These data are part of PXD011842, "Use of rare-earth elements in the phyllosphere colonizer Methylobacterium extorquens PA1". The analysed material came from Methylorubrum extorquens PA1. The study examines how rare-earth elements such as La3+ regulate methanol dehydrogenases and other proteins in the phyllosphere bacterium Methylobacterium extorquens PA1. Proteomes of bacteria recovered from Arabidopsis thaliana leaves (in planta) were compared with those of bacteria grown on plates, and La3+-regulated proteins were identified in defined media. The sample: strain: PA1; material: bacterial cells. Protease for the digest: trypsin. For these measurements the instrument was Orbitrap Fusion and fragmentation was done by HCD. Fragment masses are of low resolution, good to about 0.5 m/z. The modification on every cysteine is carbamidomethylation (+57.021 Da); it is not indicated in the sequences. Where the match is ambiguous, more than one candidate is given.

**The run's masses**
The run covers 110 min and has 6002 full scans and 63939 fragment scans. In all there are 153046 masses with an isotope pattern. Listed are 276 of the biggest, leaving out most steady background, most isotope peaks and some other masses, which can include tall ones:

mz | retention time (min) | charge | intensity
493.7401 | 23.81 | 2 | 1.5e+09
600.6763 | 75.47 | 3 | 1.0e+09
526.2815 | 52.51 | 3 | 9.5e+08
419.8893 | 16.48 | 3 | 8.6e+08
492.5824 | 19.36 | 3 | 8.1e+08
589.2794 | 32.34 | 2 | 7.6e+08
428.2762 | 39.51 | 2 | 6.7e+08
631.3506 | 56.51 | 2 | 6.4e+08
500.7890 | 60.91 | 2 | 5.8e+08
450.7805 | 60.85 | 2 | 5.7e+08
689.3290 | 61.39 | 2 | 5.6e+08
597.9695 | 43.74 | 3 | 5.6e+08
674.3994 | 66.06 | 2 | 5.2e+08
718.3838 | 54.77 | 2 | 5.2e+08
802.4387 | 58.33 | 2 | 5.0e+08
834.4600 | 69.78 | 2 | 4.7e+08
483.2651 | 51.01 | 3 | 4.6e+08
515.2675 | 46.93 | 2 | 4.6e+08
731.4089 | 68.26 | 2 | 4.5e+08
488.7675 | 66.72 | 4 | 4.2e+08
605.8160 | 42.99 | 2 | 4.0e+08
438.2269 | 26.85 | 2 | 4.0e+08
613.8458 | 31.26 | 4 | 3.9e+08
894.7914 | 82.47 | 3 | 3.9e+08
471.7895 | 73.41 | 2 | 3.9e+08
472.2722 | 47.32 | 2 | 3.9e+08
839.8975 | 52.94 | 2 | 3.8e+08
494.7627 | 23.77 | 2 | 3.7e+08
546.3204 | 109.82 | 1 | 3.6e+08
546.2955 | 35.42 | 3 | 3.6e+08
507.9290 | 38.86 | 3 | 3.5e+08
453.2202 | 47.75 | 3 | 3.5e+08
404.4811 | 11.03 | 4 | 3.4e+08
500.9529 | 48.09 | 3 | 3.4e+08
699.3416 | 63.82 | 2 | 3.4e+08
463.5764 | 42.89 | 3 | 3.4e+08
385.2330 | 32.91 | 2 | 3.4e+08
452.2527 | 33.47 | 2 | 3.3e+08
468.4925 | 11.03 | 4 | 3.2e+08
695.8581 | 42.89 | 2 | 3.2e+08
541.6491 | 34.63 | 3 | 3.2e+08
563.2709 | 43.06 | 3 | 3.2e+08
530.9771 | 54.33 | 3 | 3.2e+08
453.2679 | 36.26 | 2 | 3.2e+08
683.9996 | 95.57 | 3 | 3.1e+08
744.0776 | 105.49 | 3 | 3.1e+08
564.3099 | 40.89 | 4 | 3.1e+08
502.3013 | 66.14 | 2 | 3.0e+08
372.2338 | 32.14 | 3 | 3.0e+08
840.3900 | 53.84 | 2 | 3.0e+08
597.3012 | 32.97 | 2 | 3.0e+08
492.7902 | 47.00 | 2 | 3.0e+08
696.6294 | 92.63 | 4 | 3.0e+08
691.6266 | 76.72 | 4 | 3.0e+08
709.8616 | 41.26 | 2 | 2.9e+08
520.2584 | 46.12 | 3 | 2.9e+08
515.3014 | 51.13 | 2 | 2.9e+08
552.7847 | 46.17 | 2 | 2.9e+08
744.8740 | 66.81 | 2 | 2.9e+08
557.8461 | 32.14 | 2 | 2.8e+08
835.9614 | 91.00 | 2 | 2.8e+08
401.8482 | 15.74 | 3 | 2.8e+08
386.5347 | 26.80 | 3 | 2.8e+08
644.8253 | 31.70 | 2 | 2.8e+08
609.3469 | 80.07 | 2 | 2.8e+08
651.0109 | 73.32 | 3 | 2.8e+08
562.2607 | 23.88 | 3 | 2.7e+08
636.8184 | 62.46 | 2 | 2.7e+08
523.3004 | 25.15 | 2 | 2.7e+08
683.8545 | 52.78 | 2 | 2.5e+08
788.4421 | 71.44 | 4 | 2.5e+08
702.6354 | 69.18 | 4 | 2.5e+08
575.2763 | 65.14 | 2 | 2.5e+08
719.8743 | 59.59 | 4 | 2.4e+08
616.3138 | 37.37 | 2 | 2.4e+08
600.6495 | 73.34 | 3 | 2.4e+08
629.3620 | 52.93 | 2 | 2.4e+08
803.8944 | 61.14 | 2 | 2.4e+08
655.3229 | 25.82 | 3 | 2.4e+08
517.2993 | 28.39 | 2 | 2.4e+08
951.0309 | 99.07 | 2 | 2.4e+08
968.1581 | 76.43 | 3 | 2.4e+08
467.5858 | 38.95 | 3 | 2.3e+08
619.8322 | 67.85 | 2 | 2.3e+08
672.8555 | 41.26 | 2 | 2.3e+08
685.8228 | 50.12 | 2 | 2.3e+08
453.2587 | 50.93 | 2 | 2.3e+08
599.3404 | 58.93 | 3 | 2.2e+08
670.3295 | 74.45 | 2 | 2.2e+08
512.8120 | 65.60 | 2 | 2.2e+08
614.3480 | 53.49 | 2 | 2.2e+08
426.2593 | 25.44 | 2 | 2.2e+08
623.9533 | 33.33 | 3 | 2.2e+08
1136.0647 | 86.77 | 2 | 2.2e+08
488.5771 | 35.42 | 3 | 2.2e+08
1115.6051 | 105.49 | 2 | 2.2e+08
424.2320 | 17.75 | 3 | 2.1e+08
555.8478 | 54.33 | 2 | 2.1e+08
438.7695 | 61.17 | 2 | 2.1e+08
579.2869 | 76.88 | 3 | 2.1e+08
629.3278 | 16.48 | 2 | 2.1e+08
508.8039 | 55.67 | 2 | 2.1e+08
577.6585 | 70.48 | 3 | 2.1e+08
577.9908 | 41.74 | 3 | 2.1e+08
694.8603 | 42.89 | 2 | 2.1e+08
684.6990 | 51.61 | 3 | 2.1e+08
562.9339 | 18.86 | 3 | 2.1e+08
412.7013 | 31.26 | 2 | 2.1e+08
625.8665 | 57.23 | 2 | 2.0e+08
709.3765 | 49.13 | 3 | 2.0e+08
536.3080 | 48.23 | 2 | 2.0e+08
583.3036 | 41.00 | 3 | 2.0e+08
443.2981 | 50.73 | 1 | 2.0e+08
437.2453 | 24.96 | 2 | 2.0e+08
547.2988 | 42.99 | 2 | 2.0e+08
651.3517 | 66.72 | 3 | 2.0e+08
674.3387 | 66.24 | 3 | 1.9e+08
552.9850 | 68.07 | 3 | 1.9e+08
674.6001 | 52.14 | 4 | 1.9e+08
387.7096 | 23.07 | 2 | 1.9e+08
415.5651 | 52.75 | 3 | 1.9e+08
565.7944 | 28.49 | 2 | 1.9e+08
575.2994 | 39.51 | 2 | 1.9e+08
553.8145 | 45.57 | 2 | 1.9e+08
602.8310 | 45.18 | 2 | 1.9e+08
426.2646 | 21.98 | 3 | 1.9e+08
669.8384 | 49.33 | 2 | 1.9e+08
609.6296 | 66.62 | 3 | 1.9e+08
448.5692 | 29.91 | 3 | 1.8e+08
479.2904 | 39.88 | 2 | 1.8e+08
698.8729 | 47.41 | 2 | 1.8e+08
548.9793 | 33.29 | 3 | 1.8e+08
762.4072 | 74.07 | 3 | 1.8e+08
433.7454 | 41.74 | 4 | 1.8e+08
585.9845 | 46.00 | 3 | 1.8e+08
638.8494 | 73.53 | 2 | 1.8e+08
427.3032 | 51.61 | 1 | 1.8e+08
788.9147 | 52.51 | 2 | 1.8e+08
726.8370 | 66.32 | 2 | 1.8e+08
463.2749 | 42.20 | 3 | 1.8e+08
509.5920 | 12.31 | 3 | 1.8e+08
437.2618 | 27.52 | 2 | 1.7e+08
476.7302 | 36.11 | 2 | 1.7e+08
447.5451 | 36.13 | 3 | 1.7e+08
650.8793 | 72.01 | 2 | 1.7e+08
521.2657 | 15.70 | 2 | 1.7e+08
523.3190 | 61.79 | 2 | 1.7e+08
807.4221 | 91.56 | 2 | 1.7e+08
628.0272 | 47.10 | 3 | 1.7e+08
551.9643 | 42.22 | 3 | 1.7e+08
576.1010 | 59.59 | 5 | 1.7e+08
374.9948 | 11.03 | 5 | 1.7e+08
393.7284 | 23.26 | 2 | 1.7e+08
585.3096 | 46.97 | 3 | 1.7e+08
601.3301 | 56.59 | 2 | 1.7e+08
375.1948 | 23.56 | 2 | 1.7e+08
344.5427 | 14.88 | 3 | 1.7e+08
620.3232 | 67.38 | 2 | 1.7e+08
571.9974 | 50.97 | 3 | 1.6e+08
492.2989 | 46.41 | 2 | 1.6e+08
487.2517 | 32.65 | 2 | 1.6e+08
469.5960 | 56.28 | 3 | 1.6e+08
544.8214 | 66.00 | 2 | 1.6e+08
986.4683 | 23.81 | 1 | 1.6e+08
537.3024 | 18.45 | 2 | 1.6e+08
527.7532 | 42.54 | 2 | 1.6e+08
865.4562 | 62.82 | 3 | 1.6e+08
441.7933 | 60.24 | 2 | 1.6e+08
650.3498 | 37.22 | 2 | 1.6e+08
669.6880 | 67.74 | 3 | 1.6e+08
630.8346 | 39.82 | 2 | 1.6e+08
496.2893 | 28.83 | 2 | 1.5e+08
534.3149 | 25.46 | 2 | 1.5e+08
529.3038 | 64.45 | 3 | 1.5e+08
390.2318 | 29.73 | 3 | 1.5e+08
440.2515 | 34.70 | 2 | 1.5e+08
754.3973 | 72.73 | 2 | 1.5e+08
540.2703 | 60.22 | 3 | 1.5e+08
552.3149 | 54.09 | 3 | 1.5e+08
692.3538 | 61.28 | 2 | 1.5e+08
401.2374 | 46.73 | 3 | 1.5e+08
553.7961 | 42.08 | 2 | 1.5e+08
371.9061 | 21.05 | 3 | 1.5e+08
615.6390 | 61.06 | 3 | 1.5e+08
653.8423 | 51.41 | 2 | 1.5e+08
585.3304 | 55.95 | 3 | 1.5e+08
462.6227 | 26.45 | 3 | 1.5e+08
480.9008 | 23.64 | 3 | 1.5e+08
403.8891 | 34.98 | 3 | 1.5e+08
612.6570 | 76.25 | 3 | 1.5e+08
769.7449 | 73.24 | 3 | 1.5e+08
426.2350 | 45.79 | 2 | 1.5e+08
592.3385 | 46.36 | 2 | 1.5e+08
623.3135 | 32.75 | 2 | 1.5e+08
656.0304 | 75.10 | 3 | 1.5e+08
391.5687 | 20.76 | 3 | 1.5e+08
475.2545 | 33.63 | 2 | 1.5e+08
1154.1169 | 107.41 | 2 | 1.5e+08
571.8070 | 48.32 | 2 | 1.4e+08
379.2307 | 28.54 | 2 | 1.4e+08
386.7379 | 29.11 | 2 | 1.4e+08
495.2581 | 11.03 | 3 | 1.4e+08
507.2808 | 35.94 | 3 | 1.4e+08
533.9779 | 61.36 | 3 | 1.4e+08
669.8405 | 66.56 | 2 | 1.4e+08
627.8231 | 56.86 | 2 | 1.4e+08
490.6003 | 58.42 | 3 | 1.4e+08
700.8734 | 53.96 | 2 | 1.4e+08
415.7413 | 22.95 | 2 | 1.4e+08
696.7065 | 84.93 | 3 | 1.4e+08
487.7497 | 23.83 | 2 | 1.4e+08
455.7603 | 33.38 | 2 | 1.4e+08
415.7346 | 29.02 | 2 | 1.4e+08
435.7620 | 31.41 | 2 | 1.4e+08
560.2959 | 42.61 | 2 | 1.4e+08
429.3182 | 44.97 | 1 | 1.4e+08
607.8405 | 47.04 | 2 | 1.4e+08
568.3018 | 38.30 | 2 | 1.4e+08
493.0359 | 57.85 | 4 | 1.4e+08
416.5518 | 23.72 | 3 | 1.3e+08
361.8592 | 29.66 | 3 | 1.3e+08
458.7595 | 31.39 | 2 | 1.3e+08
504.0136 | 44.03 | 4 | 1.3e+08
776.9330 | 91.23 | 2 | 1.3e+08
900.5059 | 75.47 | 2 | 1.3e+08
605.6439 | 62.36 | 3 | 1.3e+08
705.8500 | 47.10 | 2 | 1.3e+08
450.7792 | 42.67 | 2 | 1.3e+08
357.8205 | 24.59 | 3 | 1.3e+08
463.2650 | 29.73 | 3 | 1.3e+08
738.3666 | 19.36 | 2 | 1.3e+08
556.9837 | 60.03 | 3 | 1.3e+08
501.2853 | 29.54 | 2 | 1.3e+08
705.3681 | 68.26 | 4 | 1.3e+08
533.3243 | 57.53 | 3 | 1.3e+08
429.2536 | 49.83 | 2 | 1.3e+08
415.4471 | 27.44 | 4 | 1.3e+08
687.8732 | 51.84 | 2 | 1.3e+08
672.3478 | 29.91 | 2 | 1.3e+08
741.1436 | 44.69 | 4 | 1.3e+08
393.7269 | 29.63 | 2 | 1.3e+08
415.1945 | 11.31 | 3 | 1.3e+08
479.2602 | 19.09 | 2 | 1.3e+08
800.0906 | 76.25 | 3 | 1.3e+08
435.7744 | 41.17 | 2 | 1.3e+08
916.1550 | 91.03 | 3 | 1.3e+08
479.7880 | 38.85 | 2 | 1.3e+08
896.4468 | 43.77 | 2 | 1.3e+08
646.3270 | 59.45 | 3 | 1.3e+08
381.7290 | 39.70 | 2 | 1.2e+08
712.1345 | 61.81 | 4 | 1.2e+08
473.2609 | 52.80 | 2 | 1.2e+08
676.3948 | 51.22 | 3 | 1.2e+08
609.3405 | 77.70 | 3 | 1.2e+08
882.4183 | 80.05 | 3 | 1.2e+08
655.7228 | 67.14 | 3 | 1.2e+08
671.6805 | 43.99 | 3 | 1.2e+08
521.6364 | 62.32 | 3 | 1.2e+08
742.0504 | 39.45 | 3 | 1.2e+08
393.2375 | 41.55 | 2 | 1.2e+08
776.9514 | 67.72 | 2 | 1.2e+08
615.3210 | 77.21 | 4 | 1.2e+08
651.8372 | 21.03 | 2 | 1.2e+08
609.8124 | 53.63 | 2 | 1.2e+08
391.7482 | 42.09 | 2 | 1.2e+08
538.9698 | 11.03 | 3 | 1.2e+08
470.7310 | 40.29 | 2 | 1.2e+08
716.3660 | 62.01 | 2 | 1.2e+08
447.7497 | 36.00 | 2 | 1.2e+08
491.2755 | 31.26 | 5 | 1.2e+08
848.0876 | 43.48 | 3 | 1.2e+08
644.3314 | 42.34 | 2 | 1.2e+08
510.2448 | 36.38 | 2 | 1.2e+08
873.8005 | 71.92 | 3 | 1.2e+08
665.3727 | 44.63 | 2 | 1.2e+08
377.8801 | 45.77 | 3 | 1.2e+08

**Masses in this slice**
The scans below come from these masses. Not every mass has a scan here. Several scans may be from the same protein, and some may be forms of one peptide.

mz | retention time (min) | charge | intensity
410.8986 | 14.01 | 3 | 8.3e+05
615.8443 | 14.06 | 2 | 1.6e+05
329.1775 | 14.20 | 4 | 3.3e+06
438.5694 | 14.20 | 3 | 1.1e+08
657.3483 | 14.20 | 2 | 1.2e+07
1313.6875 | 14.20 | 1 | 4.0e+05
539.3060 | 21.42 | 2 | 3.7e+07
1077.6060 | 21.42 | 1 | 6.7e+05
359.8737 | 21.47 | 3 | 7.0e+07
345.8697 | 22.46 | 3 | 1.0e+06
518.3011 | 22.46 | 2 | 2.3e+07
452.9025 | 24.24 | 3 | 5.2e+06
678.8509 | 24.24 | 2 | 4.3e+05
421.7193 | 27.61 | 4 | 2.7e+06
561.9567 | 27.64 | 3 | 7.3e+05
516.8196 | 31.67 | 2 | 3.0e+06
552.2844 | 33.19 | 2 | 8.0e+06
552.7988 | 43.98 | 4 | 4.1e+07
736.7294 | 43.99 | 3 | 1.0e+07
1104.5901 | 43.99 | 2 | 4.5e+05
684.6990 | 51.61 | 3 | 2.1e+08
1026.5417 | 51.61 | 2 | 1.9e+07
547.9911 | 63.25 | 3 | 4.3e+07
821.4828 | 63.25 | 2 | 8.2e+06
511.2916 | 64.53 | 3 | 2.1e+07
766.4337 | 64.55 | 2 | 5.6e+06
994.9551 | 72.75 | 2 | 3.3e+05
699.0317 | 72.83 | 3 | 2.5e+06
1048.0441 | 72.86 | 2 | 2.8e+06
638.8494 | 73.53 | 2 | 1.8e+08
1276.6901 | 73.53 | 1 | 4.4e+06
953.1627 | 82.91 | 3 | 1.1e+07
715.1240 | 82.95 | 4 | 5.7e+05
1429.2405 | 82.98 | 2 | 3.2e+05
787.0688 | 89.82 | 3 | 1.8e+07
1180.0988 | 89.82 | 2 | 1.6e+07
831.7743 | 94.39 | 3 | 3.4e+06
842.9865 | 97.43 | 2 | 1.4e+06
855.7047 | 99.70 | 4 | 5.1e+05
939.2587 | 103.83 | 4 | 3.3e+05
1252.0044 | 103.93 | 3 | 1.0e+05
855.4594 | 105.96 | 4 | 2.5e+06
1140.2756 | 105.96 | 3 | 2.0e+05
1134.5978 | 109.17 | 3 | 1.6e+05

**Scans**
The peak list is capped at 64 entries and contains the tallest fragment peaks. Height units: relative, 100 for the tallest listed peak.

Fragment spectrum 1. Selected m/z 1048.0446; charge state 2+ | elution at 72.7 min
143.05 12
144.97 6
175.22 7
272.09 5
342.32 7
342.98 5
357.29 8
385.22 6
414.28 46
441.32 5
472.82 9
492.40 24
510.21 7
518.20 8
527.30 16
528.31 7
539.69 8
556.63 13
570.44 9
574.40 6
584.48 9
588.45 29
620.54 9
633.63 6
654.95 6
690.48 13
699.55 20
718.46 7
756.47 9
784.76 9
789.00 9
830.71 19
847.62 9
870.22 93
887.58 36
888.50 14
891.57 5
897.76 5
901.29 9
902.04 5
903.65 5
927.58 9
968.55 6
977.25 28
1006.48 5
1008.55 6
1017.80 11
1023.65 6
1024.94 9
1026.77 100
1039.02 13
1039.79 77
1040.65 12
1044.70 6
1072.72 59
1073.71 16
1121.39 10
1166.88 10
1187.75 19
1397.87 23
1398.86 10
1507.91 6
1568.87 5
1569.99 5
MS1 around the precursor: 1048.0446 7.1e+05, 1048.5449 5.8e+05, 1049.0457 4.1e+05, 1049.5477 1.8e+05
Best match: (carb)-VVDGLGNPIDGKGPIQSTER
Estimated probability: 85%
Other contenders: nothing close
Fragment assignments: 870.22: y17 2+; 1072.72: y10; 414.28: b4; 887.58: y8; 977.25: y19 2+; 492.40: y4; 1397.87: y13; 699.55: y13 2+; 830.71: y7; 1187.75: y11; 1073.71: y10 M+1; 527.30: b5; 888.50: y8 M+1; 1039.02: p-H2O 2+; 690.48: y13-H2O 2+; 1398.86: y13 M+1; 927.58: y18 2+; 584.48: b6; 756.47: y14 2+; 620.54: y5; 357.29: b3; 175.22: y1; 528.31: b5 M+1; 633.63: b13 2+; 1023.65: b10; 1006.48: b10-NH3; 1569.99: y15 M+1; 891.57: b9-NH3; 1568.87: y15

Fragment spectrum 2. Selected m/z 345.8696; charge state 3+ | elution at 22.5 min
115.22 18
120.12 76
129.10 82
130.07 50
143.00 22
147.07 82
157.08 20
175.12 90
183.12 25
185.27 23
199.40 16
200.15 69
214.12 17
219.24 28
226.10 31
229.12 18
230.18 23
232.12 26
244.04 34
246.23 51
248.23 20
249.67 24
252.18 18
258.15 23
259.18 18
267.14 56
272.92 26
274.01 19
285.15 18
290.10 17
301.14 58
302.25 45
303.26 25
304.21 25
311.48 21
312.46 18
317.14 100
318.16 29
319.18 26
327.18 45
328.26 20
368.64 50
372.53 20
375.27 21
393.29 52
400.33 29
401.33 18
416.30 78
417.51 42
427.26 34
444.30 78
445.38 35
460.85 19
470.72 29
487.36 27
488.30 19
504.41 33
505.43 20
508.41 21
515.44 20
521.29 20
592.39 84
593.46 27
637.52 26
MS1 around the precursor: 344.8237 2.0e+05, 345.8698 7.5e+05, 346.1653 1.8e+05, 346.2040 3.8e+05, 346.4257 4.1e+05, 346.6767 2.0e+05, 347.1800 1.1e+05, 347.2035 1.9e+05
Best match: RSTVAQFVK
Estimated probability: 99%
Other contenders: nothing close
Fragment assignments: 317.14: a3; 592.39: y5; 129.10: y1-H2O or a1; 147.07: y1; 444.30: b4; 120.12: immonium F; 393.29: y3; 246.23: y2; 327.18: b3-H2O; 593.46: y5 M+1; 258.15: b5 2+; 375.27: y3-H2O; 521.29: y4

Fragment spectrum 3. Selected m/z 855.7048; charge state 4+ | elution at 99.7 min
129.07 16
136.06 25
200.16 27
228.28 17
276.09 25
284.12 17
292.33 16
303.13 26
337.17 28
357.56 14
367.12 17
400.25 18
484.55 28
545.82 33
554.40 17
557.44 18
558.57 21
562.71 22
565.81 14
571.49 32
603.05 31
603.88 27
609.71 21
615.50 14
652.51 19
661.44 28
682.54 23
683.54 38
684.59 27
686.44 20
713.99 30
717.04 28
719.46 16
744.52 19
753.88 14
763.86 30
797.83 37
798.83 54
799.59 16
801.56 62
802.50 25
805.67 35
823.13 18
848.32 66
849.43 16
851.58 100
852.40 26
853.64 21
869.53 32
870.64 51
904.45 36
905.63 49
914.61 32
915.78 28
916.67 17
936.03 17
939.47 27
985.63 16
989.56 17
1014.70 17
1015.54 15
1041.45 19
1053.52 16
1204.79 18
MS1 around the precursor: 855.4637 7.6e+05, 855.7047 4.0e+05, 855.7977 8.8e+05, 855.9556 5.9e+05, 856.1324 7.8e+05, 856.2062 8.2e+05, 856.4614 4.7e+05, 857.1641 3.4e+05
Best match: QPQFSPLKMEEQVAVIYAGVN(deam)GYLDKLPVGK
Estimated probability: 45%
Other contenders: nothing close
Fragment assignments: 797.83: y15 2+; 904.45: y17 2+ or b16-H2O 2+; 869.53: y8; 603.05: y11 2+ or y17 3+; 337.17: b3-NH3; 939.47: y18 2+; 303.13: y3; 136.06: immonium Y; 652.51: y12 2+; 1204.79: y11; 400.25: y4; 129.07: y1-H2O; 1053.52: y20 2+

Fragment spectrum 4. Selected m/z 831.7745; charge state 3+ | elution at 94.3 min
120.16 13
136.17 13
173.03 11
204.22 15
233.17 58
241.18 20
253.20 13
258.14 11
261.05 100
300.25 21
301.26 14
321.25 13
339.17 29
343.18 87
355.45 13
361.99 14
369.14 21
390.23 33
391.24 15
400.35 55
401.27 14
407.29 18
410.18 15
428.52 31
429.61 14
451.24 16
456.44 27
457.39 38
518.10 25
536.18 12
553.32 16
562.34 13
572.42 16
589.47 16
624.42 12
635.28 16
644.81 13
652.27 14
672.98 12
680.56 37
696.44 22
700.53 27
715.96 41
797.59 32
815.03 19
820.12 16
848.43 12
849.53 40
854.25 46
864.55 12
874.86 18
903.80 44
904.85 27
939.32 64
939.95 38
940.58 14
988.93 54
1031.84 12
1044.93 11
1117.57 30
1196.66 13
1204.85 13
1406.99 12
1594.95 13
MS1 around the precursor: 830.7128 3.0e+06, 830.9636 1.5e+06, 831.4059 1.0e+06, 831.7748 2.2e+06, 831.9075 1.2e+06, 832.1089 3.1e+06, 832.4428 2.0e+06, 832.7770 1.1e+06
Best match: MEEQVAVIYAGVNGYLDKLPVGK
Estimated probability: 99%
Other contenders: nothing close
Fragment assignments: 261.05: b2; 939.32: y18 2+; 233.17: a2; 400.35: y4; 988.93: y19 2+; 854.25: y16 2+; 903.80: y17 2+; 715.96: y14 2+; 680.56: y13 2+; 390.23: b3; 797.59: y15 2+; 1117.57: b10-NH3 or y21 2+; 518.10: b4; 204.22: y2; 652.27: y12 2+; 401.27: y4 M+1; 321.25: y6 2+; 136.17: immonium Y; 624.42: y6-NH3

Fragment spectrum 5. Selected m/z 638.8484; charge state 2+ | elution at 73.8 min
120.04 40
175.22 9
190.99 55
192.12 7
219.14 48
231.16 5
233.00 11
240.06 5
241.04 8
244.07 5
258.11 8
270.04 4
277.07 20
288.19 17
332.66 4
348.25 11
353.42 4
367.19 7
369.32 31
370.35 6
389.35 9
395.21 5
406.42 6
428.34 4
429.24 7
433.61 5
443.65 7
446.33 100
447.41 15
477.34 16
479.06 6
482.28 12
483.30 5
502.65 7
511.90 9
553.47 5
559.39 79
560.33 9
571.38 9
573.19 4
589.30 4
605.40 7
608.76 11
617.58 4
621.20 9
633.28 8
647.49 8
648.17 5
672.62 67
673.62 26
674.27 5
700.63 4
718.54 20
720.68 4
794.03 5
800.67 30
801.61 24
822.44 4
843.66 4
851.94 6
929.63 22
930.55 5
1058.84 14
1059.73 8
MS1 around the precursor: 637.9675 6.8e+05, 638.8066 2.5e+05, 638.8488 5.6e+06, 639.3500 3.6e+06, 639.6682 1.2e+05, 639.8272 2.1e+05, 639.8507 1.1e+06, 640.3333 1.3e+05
Best match: AFEEQLLGTLR
Estimated probability: 99%
Other contenders: nothing close
Fragment assignments: 446.33: y4; 559.39: y5; 672.62: y6; 190.99: a2; 219.14: b2; 120.04: immonium F; 800.67: y7; 673.62: y6 M+1; 929.63: y8; 718.54: b6; 288.19: y2; 477.34: b4; 447.41: y4 M+1; 1058.84: y9; 348.25: b3; 560.33: y5 M+1; 389.35: y3; 175.22: y1; 1059.73: y9 M+1; 605.40: b5; 429.24: y4-NH3; 930.55: y8 M+1; 428.34: y4-H2O

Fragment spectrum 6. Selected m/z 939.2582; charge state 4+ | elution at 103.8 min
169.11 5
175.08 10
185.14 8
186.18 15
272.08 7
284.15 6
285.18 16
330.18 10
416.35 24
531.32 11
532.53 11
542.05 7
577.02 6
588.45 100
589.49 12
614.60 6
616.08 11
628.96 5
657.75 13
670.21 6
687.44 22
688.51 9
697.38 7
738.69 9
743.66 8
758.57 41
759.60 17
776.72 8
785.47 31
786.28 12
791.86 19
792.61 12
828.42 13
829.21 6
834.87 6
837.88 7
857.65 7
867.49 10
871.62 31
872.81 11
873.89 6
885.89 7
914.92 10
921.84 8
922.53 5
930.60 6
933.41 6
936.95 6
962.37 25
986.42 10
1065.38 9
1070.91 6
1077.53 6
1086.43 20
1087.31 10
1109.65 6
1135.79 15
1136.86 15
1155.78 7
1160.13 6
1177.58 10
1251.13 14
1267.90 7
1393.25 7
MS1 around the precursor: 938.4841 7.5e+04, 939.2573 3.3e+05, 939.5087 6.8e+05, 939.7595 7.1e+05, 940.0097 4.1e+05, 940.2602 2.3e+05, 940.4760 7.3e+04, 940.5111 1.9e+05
Best match: AAEISAILKEQIKNFGQEAEVTEVGQVLAVGDGIAR
Estimated probability: 99%
Other contenders: nothing close
Fragment assignments: 588.45: y6; 758.57: y8; 785.47: b22-H2O 3+ or b22-NH3 3+; 871.62: y9; 416.35: y4; 687.44: y7; 1086.43: b20 2+; 759.60: y8 M+1; 1135.79: b21 2+; 1251.13: b23 2+; 657.75: b18 3+; 589.49: y6 M+1; 872.81: y9 M+1; 531.32: y5; 986.42: b18 2+; 175.08: y1; 867.49: b24 3+ or y25 3+; 688.51: y7 M+1; 921.84: b17 2+; 1155.78: y12; 1267.90: b12

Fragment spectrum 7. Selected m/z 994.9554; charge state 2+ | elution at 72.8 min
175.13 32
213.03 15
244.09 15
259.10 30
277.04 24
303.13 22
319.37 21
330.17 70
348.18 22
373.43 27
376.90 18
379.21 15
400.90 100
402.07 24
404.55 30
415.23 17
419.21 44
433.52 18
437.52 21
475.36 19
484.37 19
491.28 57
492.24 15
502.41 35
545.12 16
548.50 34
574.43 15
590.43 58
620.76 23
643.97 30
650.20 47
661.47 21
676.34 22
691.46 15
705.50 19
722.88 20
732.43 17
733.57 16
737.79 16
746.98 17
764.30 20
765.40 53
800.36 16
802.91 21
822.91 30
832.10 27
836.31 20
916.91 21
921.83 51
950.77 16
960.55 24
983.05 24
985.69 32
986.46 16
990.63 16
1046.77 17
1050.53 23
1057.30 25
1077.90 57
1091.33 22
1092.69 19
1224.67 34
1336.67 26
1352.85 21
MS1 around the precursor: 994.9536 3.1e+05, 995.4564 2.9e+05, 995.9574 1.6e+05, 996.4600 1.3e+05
Best match: EM(ox)AAFAQFGSDLDVSTQR
Estimated probability: 99%
Other contenders: nothing close
Fragment assignments: 330.17: b3-H2O; 590.43: y5; 491.28: y4; 765.40: b7; 419.21: b4; 1224.67: y11; 175.13: y1; 985.69: p-H2O 2+; 259.10: b2-H2O; 277.04: b2; 348.18: b3; 303.13: y2; 1352.85: y12; 705.50: y6; 492.24: y4 M+1

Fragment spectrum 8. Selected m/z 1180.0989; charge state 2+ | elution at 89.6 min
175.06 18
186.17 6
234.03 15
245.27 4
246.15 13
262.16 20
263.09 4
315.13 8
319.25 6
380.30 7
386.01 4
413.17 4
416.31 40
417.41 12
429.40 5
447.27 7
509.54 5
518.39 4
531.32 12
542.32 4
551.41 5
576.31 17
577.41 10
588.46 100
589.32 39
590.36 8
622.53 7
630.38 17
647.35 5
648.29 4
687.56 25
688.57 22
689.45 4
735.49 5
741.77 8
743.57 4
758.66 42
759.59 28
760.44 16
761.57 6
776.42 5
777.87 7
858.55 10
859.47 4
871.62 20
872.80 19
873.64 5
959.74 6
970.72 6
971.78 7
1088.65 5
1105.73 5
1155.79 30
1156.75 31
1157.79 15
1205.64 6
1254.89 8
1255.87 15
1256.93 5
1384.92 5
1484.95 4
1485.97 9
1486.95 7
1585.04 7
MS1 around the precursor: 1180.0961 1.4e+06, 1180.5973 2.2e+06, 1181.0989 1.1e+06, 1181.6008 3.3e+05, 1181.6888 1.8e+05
Compared with scan 6, the neutral mass is about 1394.82 Da lighter. The peaks in common include that scan's y1, y4, y5, y6, y7, y8, y9 and y12.
Best match: NFGQEAEVTEVGQVLAVGDGIAR
Estimated probability: 99%
Other contenders: nothing close
Fragment assignments: 588.46: y6; 758.66: y8; 416.31: y4; 589.32: y6 M+1; 1155.79: y12; 687.56: y7; 262.16: b2; 871.62: y9; 175.06: y1; 630.38: b6-NH3; 576.31: b5; 234.03: a2; 246.15: y2; 417.41: y4 M+1; 531.32: y5; 858.55: b8-NH3; 1254.89: y13; 447.27: b4; 319.25: b3; 970.72: y10; 647.35: b6; 776.42: b7; 1088.65: b10-NH3; 1105.73: b10; 429.40: b4-H2O; 859.47: b8-NH3 M+1; 1484.95: y15; 245.27: b2-NH3

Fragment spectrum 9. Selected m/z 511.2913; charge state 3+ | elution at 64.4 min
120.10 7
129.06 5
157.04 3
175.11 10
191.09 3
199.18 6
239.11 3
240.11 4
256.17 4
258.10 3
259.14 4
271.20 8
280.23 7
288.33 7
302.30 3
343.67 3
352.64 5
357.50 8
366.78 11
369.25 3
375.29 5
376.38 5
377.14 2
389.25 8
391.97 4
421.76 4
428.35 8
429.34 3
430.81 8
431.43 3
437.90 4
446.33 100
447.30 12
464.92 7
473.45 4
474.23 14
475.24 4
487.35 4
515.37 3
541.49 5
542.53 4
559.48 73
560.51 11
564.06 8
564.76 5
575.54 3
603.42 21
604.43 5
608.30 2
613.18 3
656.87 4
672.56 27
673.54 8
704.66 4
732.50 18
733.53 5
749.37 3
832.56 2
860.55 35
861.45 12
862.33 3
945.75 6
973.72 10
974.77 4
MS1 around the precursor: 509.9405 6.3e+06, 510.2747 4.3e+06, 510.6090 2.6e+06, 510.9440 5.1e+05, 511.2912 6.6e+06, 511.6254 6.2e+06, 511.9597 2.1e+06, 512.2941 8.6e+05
Against scan 5, the neutral mass is about 255.17 Da heavier. Recurring here: scan 5's y1, y2, y4, y5 and y6. Shifted by that mass: scan 5's b4 to 732.50 (b6 here), b5 to 860.55 (b7 here), b6 to 973.72 (b8 here).
Best match: VRAFEEQLLGTLR
Estimated probability: 99%
Other contenders: nothing close
Fragment assignments: 446.33: y4; 559.48: y5; 860.55: b7; 672.56: y6; 603.42: b5 or y10 2+; 732.50: b6; 447.30: y4 M+1; 861.45: b7 M+1; 366.78: b6 2+; 560.51: y5 M+1; 175.11: y1; 973.72: b8; 428.35: y4-H2O; 673.54: y6 M+1; 430.81: b7 2+; 120.10: immonium F; 288.33: y2; 541.49: y5-H2O; 733.53: b6 M+1; 487.35: b8 2+; 974.77: b8 M+1; 302.30: b5 2+

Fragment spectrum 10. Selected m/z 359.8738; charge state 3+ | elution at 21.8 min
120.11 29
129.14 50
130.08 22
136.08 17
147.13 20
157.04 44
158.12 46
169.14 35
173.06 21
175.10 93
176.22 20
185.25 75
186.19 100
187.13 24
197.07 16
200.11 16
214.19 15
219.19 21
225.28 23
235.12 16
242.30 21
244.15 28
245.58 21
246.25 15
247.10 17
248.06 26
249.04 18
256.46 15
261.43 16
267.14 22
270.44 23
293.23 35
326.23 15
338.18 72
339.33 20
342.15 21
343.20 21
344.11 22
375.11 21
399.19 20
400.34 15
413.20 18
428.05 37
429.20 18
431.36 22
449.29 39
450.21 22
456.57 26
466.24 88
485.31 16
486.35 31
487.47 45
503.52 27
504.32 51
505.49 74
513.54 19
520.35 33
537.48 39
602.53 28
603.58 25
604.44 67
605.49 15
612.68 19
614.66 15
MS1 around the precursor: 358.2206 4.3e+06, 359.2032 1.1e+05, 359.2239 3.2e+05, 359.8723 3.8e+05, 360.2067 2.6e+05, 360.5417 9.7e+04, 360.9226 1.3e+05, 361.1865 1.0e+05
Best match: IKGELAQYR
Estimated probability: 99%
Other contenders: nothing close
Fragment assignments: 175.10: y1; 466.24: y3; 338.18: y2; 136.08: immonium Y; 214.19: a2

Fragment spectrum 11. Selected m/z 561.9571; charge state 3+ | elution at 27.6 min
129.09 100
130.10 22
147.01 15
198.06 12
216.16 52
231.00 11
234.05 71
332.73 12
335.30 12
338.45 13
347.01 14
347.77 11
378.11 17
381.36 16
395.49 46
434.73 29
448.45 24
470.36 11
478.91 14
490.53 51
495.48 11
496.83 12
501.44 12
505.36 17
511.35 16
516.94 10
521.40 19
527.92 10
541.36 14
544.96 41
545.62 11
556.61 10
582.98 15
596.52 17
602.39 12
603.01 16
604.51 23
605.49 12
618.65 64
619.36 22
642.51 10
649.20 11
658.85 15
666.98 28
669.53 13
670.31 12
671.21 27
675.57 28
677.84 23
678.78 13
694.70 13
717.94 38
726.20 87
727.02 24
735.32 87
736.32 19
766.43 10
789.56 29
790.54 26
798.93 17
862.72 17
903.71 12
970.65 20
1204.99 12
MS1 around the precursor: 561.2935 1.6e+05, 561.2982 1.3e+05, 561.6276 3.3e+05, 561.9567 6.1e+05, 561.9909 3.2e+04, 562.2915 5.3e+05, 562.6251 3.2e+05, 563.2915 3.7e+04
Best match: SKHQDWLNAVRDSK
Estimated probability: 99%
Other contenders: nothing close
Fragment assignments: 129.09: y1-H2O; 735.32: y12 2+; 726.20: b12 2+; 234.05: y2; 216.16: b2; 490.53: y12 3+; 395.49: y7 2+; 544.96: y9 2+; 789.56: y7; 675.57: y6; 448.45: b7 2+; 604.51: y5; 505.36: y4; 596.52: b5; 798.93: y13 2+; 338.45: y6 2+; 602.39: y10 2+; 605.49: y5 M+1; 335.30: b3-H2O

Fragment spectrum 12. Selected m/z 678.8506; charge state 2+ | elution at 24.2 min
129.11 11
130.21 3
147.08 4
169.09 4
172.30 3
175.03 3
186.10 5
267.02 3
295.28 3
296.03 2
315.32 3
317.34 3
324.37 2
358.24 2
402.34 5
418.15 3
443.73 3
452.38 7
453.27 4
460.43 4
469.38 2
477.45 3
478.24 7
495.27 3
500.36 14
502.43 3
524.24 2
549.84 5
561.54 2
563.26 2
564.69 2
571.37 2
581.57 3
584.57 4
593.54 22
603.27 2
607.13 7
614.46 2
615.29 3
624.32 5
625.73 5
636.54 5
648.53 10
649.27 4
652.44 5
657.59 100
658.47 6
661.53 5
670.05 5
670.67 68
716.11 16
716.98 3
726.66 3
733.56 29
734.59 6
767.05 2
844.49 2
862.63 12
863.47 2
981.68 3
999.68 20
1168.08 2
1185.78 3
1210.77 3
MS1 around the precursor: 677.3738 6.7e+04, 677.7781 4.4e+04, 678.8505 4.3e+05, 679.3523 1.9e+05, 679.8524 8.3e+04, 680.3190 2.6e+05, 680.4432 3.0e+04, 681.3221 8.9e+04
Best match: (carb)-KSVHEPMSTGLK
Estimated probability: 85%
Other contenders: nothing close
Fragment assignments: 733.56: y7; 593.54: y11 2+; 999.68: y9; 500.36: y9 2+; 862.63: y8; 129.11: y1-H2O; 734.59: y7 M+1; 670.05: p-H2O 2+; 636.54: y6; 981.68: y9-H2O; 477.45: b4-H2O; 1185.78: y11; 172.30: b1; 317.34: y3; 1210.77: b11; 844.49: y8-H2O; 863.47: y8 M+1

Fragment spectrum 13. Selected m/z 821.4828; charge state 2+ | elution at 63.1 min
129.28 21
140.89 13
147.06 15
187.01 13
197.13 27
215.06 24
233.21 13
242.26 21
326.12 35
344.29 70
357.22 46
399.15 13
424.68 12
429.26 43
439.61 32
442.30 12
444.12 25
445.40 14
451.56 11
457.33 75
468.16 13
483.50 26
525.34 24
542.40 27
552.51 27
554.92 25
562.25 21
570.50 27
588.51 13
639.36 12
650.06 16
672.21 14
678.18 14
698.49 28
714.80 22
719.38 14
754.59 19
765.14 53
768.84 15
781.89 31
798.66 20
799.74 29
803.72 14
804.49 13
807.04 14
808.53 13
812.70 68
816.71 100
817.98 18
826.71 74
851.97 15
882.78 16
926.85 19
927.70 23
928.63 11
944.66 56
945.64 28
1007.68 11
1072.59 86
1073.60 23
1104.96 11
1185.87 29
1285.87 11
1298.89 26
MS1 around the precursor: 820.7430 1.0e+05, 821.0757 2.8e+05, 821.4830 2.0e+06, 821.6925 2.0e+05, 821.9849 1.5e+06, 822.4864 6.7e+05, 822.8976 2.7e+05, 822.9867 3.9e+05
Best match: LTELLKQPQFSPLK
Estimated probability: 99%
Other contenders: nothing close
Fragment assignments: 816.71: y7; 1072.59: y9; 457.33: b4; 826.71: b7; 344.29: b3; 812.70: p-H2O 2+; 944.66: y8; 765.14: y13 2+; 357.22: y3; 326.12: b3-H2O; 1185.87: y10; 945.64: y8 M+1; 698.49: b6; 570.50: b5; 552.51: b5-H2O; 542.40: a5; 197.13: b2-H2O; 1298.89: y11; 215.06: b2; 1073.60: y9 M+1; 714.80: y12 2+; 129.28: y1-H2O; 242.26: y2-H2O; 650.06: y11 2+; 147.06: y1; 719.38: y6; 808.53: b7-H2O; 1285.87: b11

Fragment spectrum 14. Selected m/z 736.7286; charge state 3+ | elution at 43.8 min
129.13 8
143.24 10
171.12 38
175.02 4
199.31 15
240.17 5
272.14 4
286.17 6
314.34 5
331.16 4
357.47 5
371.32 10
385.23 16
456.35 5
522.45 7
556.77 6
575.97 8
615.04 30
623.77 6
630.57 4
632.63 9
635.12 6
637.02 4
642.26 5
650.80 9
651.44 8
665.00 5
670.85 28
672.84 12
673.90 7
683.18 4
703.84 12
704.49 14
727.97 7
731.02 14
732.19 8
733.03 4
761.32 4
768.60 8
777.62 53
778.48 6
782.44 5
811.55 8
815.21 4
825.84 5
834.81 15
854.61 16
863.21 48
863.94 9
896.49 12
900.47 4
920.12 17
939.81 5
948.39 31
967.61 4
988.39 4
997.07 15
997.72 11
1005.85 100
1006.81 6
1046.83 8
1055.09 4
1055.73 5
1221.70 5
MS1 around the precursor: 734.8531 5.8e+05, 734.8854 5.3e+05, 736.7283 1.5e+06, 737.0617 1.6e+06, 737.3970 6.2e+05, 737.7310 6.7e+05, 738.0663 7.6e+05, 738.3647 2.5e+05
Best match: VVDGLGNPIDGKGPIQSTERR
Estimated probability: 99%
Other contenders: nothing close
Fragment assignments: 1005.85: y19 2+; 777.62: y14 2+; 863.21: y16 2+; 171.12: a2; 948.39: y18 2+; 615.04: y11 2+; 670.85: y19 3+; 199.31: b2; 834.81: y15 2+; 731.02: p-H2O 3+; 672.84: y12 2+ or b20-H2O 3+; 703.84: y20 3+; 371.32: b4; 632.63: y18 3+; 651.44: b14-H2O 2+; 522.45: y9 2+; 286.17: a3; 175.02: y1; 331.16: y2; 1055.09: y20 2+

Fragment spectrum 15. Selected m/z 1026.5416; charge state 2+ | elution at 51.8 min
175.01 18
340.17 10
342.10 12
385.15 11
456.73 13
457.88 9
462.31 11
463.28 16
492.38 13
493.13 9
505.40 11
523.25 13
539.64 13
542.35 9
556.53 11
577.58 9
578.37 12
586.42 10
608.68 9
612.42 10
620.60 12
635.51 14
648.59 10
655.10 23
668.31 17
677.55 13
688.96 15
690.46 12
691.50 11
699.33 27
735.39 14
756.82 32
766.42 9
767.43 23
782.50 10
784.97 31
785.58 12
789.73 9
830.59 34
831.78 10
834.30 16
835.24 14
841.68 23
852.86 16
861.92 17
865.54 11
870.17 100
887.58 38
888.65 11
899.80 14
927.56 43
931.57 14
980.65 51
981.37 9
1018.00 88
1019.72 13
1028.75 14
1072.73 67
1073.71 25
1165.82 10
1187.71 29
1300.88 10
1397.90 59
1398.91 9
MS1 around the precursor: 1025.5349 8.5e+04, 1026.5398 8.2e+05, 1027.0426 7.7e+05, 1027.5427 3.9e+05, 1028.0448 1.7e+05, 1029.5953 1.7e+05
Compared with scan 1, the neutral mass is about 43.01 Da lighter. Shared peaks include that scan's y7, y8, y10, y11, y13, y14 2+, y17 2+ and y18 2+. Shifted by that mass: scan 1's b10 to 980.65.
Best match: VVDGLGNPIDGKGPIQSTER
Estimated probability: 99%
Other contenders: nothing close
Fragment assignments: 870.17: y17 2+; 1018.00: p-H2O 2+; 1072.73: y10; 1397.90: y13; 980.65: b10; 927.56: y18 2+; 887.58: y8; 830.59: y7; 756.82: y14 2+; 784.97: y15 2+; 1187.71: y11; 1073.71: y10 M+1; 841.68: y16 2+; 492.38: y4; 1019.72: b11-H2O; 888.65: y8 M+1; 865.54: b9; 1300.88: y12; 831.78: y7 M+1; 1165.82: b12; 1398.91: y13 M+1

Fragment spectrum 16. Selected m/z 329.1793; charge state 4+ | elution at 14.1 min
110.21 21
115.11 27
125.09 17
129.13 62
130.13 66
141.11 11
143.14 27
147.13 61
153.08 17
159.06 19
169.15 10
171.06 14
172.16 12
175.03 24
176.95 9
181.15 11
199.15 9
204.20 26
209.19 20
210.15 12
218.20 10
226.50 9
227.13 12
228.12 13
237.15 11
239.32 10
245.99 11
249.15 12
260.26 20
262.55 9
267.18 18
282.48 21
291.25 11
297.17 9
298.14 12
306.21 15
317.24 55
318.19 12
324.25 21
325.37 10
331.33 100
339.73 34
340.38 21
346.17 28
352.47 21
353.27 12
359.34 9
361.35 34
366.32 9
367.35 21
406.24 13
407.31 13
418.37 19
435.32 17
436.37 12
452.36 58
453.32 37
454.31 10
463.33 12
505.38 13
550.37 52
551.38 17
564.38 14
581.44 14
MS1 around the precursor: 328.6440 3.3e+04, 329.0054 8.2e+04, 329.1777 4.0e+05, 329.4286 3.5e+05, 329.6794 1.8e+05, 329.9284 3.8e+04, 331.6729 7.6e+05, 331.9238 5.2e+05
Best match: KSVHEPMSTGLK
Estimated probability: 99%
Other contenders: nothing close
Fragment assignments: 129.13: y1-H2O; 147.13: y1; 452.36: b4; 317.24: y3; 339.73: b6 2+; 110.21: immonium H; 260.26: y2; 418.37: y4; 435.32: b4-NH3; 564.38: b5-NH3; 581.44: b5; 505.38: y5; 199.15: b2-NH3

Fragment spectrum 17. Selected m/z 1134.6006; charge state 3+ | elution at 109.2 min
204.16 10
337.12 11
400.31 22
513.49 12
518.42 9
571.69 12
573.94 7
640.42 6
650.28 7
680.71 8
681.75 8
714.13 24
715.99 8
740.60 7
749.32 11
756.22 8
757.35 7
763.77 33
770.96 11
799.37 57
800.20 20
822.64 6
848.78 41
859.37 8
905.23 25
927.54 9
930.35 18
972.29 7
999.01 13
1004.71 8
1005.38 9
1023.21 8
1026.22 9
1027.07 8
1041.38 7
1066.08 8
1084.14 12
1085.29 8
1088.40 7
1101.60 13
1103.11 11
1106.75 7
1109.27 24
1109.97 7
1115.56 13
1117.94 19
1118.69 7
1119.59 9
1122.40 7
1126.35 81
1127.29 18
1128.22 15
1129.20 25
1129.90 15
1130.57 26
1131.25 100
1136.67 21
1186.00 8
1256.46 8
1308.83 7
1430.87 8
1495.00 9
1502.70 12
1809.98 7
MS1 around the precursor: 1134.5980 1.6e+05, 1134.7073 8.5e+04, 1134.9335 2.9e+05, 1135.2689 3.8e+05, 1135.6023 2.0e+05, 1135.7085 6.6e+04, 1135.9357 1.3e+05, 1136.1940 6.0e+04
Against scan 4, this peptide measures about 908.48 Da heavier. The peaks in common include that scan's y2, y4, y13 2+ and y14 2+.
Best match: (pyro)-QPQFSPLKMEEQVAVIYAGVNGYLDKLPVGK
Estimated probability: 99%
Other contenders: nothing close
Fragment assignments: 799.37: b14 2+; 848.78: b15 2+; 763.77: b13 2+; 905.23: b16 2+; 714.13: b12 2+; 400.31: y4; 930.35: y18-H2O 2+; 513.49: y5; 337.12: b3; 204.16: y2; 1430.87: y14; 1186.00: b22 2+; 680.71: y13 2+; 715.99: y14 2+; 640.42: a6

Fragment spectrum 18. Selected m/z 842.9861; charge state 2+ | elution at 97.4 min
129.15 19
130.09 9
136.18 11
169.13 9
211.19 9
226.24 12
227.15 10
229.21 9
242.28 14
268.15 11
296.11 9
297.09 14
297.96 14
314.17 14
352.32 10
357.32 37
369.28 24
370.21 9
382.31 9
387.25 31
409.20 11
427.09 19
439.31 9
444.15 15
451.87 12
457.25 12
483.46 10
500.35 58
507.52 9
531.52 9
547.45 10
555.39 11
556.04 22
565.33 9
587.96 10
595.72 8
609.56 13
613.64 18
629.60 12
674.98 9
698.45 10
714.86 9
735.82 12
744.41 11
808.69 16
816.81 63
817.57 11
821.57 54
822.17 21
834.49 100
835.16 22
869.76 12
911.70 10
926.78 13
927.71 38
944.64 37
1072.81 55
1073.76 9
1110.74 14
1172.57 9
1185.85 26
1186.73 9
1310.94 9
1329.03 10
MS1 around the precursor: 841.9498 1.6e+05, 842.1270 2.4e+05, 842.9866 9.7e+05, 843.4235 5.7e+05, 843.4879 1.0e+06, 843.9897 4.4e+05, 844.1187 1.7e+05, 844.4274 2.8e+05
Best match: unknown

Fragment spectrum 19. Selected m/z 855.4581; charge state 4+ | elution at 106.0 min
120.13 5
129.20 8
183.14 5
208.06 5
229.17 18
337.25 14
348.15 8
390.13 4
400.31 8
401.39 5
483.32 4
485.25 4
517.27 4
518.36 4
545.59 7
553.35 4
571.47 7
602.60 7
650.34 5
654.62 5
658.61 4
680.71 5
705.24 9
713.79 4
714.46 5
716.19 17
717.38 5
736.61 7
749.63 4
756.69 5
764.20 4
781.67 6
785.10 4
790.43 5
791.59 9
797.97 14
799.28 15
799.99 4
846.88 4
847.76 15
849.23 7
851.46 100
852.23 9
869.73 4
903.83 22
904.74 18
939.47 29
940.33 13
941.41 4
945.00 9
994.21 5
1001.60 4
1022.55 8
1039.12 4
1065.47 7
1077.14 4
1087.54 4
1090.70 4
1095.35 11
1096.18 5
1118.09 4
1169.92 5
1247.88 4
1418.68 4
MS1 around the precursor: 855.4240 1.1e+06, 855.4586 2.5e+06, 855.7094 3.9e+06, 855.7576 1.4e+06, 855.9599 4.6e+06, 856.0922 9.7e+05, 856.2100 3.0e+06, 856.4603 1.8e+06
Against scan 4, this peptide measures about 925.50 Da heavier. Shared peaks include that scan's y4, y14 2+, y17 2+ and y18 2+.
Best match: QPQFSPLKMEEQVAVIYAGVNGYLDKLPVGK
Estimated probability: 99%
Other contenders: nothing close
Fragment assignments: 939.47: y18 2+; 903.83: y17 2+; 716.19: y14 2+; 337.25: b3-NH3; 945.00: y26 3+; 400.31: y4; 129.20: y1-H2O; 120.13: immonium F; 208.06: b2-H2O; 869.73: y8; 483.32: b4-H2O

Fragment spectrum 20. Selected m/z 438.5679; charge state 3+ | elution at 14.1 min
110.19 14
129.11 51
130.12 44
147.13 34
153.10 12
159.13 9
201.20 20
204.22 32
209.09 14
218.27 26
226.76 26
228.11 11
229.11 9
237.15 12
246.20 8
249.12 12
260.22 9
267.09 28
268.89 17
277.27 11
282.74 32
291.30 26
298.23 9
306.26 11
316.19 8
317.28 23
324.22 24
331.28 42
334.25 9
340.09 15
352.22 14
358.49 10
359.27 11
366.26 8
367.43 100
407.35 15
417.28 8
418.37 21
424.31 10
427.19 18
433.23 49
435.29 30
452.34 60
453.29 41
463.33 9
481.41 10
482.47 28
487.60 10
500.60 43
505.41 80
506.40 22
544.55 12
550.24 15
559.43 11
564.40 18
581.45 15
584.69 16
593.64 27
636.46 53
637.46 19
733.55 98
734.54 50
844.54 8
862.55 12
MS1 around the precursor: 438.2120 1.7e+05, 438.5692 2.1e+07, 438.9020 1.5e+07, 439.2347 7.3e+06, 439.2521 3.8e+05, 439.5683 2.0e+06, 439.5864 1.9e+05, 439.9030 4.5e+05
Same neutral mass as scan 16, at another charge and at about the same time. Recurring here: that scan's b4, b5, b6 2+, y1, y2, y3, y4 and y5.
Best match: KSVHEPMSTGLK
Estimated probability: 99%
Other contenders: nothing close
Fragment assignments: 367.43: y7 2+; 733.55: y7; 505.41: y5; 452.34: b4; 636.46: y6; 129.11: y1-H2O; 734.54: y7 M+1; 500.60: y9 2+; 147.13: y1; 435.29: b4-NH3; 593.64: y11 2+; 291.30: b5 2+; 226.76: b4 2+; 317.28: y3; 506.40: y5 M+1; 418.37: y4; 637.46: y6 M+1; 564.40: b5-NH3; 581.45: b5; 340.09: b6 2+; 110.19: immonium H; 862.55: y8; 424.31: a4; 260.22: y2; 334.25: y9 3+; 298.23: b3-NH3; 844.54: y8-H2O

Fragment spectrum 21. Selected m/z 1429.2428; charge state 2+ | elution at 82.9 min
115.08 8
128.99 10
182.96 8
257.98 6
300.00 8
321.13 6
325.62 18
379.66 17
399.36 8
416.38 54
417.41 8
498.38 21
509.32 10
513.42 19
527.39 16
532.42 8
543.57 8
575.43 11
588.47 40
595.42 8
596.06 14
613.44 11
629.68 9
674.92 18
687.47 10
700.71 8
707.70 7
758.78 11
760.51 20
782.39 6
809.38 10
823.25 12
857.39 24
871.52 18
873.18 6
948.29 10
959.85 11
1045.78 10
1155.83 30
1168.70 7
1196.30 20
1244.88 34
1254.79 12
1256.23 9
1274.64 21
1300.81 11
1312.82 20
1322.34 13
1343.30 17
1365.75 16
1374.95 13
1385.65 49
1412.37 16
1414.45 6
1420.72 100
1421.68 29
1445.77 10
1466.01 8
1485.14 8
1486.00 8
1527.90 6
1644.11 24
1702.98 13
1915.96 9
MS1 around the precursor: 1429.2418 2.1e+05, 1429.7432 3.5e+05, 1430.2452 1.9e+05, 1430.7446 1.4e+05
Relative to scan 8, this peptide measures about 498.29 Da heavier. The peaks in common include that scan's y4, y6, y7, y8, y9, y12, y13 and y15. Moved by the same mass: that scan's b2 to 760.51 (b6 here), b7 to 1274.64 (b11 here).
Best match: EQIKNFGQEAEVTEVGQVLAVGDGIAR
Estimated probability: 99%
Other contenders: nothing close
Fragment assignments: 1420.72: p-H2O 2+; 416.38: y4; 588.47: y6; 1155.83: y12; 857.39: y17 2+; 1274.64: b11; 760.51: b6; 513.42: y5-H2O; 871.52: y9; 1702.98: b15; 1254.79: y13; 758.78: y8; 613.44: b5; 1300.81: y25 2+; 687.47: y7; 948.29: y19-H2O 2+; 1485.14: y15; 595.42: b5-H2O; 399.36: y4-NH3; 417.41: y4 M+1; 1486.00: y15 M+1; 257.98: b2

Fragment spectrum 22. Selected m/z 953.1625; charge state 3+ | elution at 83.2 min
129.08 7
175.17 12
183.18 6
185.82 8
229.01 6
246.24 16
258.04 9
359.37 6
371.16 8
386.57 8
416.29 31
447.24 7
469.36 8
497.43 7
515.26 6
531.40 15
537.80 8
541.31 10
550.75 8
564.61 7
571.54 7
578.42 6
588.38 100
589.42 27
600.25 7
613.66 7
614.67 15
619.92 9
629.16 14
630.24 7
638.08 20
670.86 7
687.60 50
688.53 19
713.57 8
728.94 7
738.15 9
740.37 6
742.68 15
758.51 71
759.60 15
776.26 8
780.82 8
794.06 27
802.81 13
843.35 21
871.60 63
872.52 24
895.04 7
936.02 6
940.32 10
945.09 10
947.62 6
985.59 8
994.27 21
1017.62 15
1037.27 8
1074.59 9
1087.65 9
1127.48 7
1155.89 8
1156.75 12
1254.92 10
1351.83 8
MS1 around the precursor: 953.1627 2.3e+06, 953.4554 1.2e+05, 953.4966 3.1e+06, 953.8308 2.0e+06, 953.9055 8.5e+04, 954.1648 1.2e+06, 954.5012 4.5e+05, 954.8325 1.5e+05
Same neutral mass as scan 21, in a different charge state and at about the same time. Shared peaks include that scan's b2, y4, y6, y8, y9 and y13.
Best match: EQIKNFGQEAEVTEVGQVLAVGDGIAR
Estimated probability: 99%
Other contenders: nothing close
Fragment assignments: 588.38: y6; 758.51: y8; 871.60: y9; 687.60: y7 or b12 2+; 416.29: y4; 589.42: y6 M+1; 872.52: y9 M+1; 994.27: b18 2+; 638.08: b11 2+; 246.24: y2; 759.60: y8 M+1; 531.40: y5; 802.81: b14 2+; 175.17: y1; 1254.92: y13; 738.15: b13 2+; 1074.59: b9; 258.04: b2; 537.80: b9 2+; 371.16: b3; 728.94: b13-H2O 2+; 359.37: y3; 578.42: y12 2+

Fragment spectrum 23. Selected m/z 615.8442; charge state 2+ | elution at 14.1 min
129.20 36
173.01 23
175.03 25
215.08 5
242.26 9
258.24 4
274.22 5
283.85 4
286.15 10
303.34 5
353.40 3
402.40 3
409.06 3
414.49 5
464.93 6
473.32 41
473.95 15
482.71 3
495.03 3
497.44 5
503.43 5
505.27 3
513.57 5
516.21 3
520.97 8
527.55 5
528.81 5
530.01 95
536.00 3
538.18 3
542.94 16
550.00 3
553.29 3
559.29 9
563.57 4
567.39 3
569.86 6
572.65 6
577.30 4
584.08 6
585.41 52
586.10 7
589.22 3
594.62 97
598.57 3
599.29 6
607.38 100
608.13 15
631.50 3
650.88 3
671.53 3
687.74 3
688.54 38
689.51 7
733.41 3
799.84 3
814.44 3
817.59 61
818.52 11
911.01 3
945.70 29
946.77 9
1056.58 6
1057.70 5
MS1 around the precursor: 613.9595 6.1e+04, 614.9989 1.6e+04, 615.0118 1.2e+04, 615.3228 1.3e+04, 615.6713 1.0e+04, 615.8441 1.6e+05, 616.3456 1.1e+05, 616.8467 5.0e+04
Best match: (carb)-EIKEGQTVKR
Estimated probability: 85%
Other contenders: nothing close
Fragment assignments: 530.01: y9 2+; 817.59: y7; 473.32: y8 2+; 688.54: y6; 945.70: y8; 175.03: y1; 173.01: b1; 818.52: y7 M+1; 286.15: b2; 946.77: y8 M+1; 689.51: y6 M+1; 1056.58: b9; 503.43: y4; 1057.70: b9 M+1; 303.34: y2; 258.24: a2; 402.40: y3; 631.50: y5

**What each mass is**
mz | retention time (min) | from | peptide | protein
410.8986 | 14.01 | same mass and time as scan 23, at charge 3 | (carb)-EIKEGQTVKR | atpA
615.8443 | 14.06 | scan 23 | (carb)-EIKEGQTVKR | atpA
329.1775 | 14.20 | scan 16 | KSVHEPMSTGLK | atpA
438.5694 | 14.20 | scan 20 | KSVHEPMSTGLK | atpA
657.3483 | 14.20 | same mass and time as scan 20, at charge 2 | KSVHEPMSTGLK | atpA
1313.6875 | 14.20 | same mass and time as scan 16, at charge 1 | KSVHEPMSTGLK | atpA
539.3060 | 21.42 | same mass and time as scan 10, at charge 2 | IKGELAQYR | atpA
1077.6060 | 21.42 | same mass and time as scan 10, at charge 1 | IKGELAQYR | atpA
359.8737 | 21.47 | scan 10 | IKGELAQYR | atpA
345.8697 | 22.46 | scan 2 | RSTVAQFVK | atpA
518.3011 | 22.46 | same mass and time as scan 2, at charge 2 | RSTVAQFVK | atpA
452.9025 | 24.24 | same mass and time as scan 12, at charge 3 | (carb)-KSVHEPMSTGLK | atpA
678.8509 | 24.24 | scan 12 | (carb)-KSVHEPMSTGLK | atpA
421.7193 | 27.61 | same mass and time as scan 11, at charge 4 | SKHQDWLNAVRDSK | atpA
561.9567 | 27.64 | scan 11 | SKHQDWLNAVRDSK | atpA
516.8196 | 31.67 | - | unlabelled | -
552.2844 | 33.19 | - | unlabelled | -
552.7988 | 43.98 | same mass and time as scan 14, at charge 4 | VVDGLGNPIDGKGPIQSTERR | atpA
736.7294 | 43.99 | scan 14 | VVDGLGNPIDGKGPIQSTERR | atpA
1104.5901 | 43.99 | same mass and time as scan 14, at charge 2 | VVDGLGNPIDGKGPIQSTERR | atpA
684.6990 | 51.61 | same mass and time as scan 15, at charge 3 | VVDGLGNPIDGKGPIQSTER | atpA
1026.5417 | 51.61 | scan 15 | VVDGLGNPIDGKGPIQSTER | atpA
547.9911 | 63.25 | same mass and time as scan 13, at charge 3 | LTELLKQPQFSPLK | atpA
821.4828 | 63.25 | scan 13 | LTELLKQPQFSPLK | atpA
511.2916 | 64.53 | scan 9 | VRAFEEQLLGTLR | atpA
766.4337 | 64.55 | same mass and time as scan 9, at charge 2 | VRAFEEQLLGTLR | atpA
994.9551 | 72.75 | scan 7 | EM(ox)AAFAQFGSDLDVSTQR | atpA
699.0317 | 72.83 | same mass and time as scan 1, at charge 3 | (carb)-VVDGLGNPIDGKGPIQSTER | atpA
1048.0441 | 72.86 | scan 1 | (carb)-VVDGLGNPIDGKGPIQSTER | atpA
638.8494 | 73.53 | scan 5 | AFEEQLLGTLR | atpA
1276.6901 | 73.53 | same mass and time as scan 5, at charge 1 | AFEEQLLGTLR | atpA
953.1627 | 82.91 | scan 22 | EQIKNFGQEAEVTEVGQVLAVGDGIAR | atpA
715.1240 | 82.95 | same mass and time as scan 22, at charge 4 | EQIKNFGQEAEVTEVGQVLAVGDGIAR | atpA
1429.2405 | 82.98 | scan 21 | EQIKNFGQEAEVTEVGQVLAVGDGIAR | atpA
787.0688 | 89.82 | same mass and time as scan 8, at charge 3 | NFGQEAEVTEVGQVLAVGDGIAR | atpA
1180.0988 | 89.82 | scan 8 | NFGQEAEVTEVGQVLAVGDGIAR | atpA
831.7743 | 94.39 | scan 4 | MEEQVAVIYAGVNGYLDKLPVGK | atpA
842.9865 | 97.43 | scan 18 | unlabelled | -
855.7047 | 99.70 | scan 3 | QPQFSPLKMEEQVAVIYAGVN(deam)GYLDKLPVGK (only a guess) | atpA, if the peptide is right
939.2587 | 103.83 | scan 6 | AAEISAILKEQIKNFGQEAEVTEVGQVLAVGDGIAR | atpA
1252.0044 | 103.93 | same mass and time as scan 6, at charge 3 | AAEISAILKEQIKNFGQEAEVTEVGQVLAVGDGIAR | atpA
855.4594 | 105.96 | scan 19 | QPQFSPLKMEEQVAVIYAGVNGYLDKLPVGK | atpA
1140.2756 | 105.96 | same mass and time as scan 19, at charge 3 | QPQFSPLKMEEQVAVIYAGVNGYLDKLPVGK | atpA
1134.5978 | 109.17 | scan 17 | (pyro)-QPQFSPLKMEEQVAVIYAGVNGYLDKLPVGK | atpA

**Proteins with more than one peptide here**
- Scans 1, 2, 4, 5, 6, 7, 8, 9, 10, 11, 12, 13, 14, 15, 16, 17, 19, 20, 21, 22 and 23: 16 peptides of ATP synthase subunit alpha (atpA, A9W2R3, Methylorubrum extorquens). These scans cover residues 5-40, 81-90, 107-127, 140-151, 210-218, 390-416 and 424-487 of its 509 residues. Scan 3 may belong here too.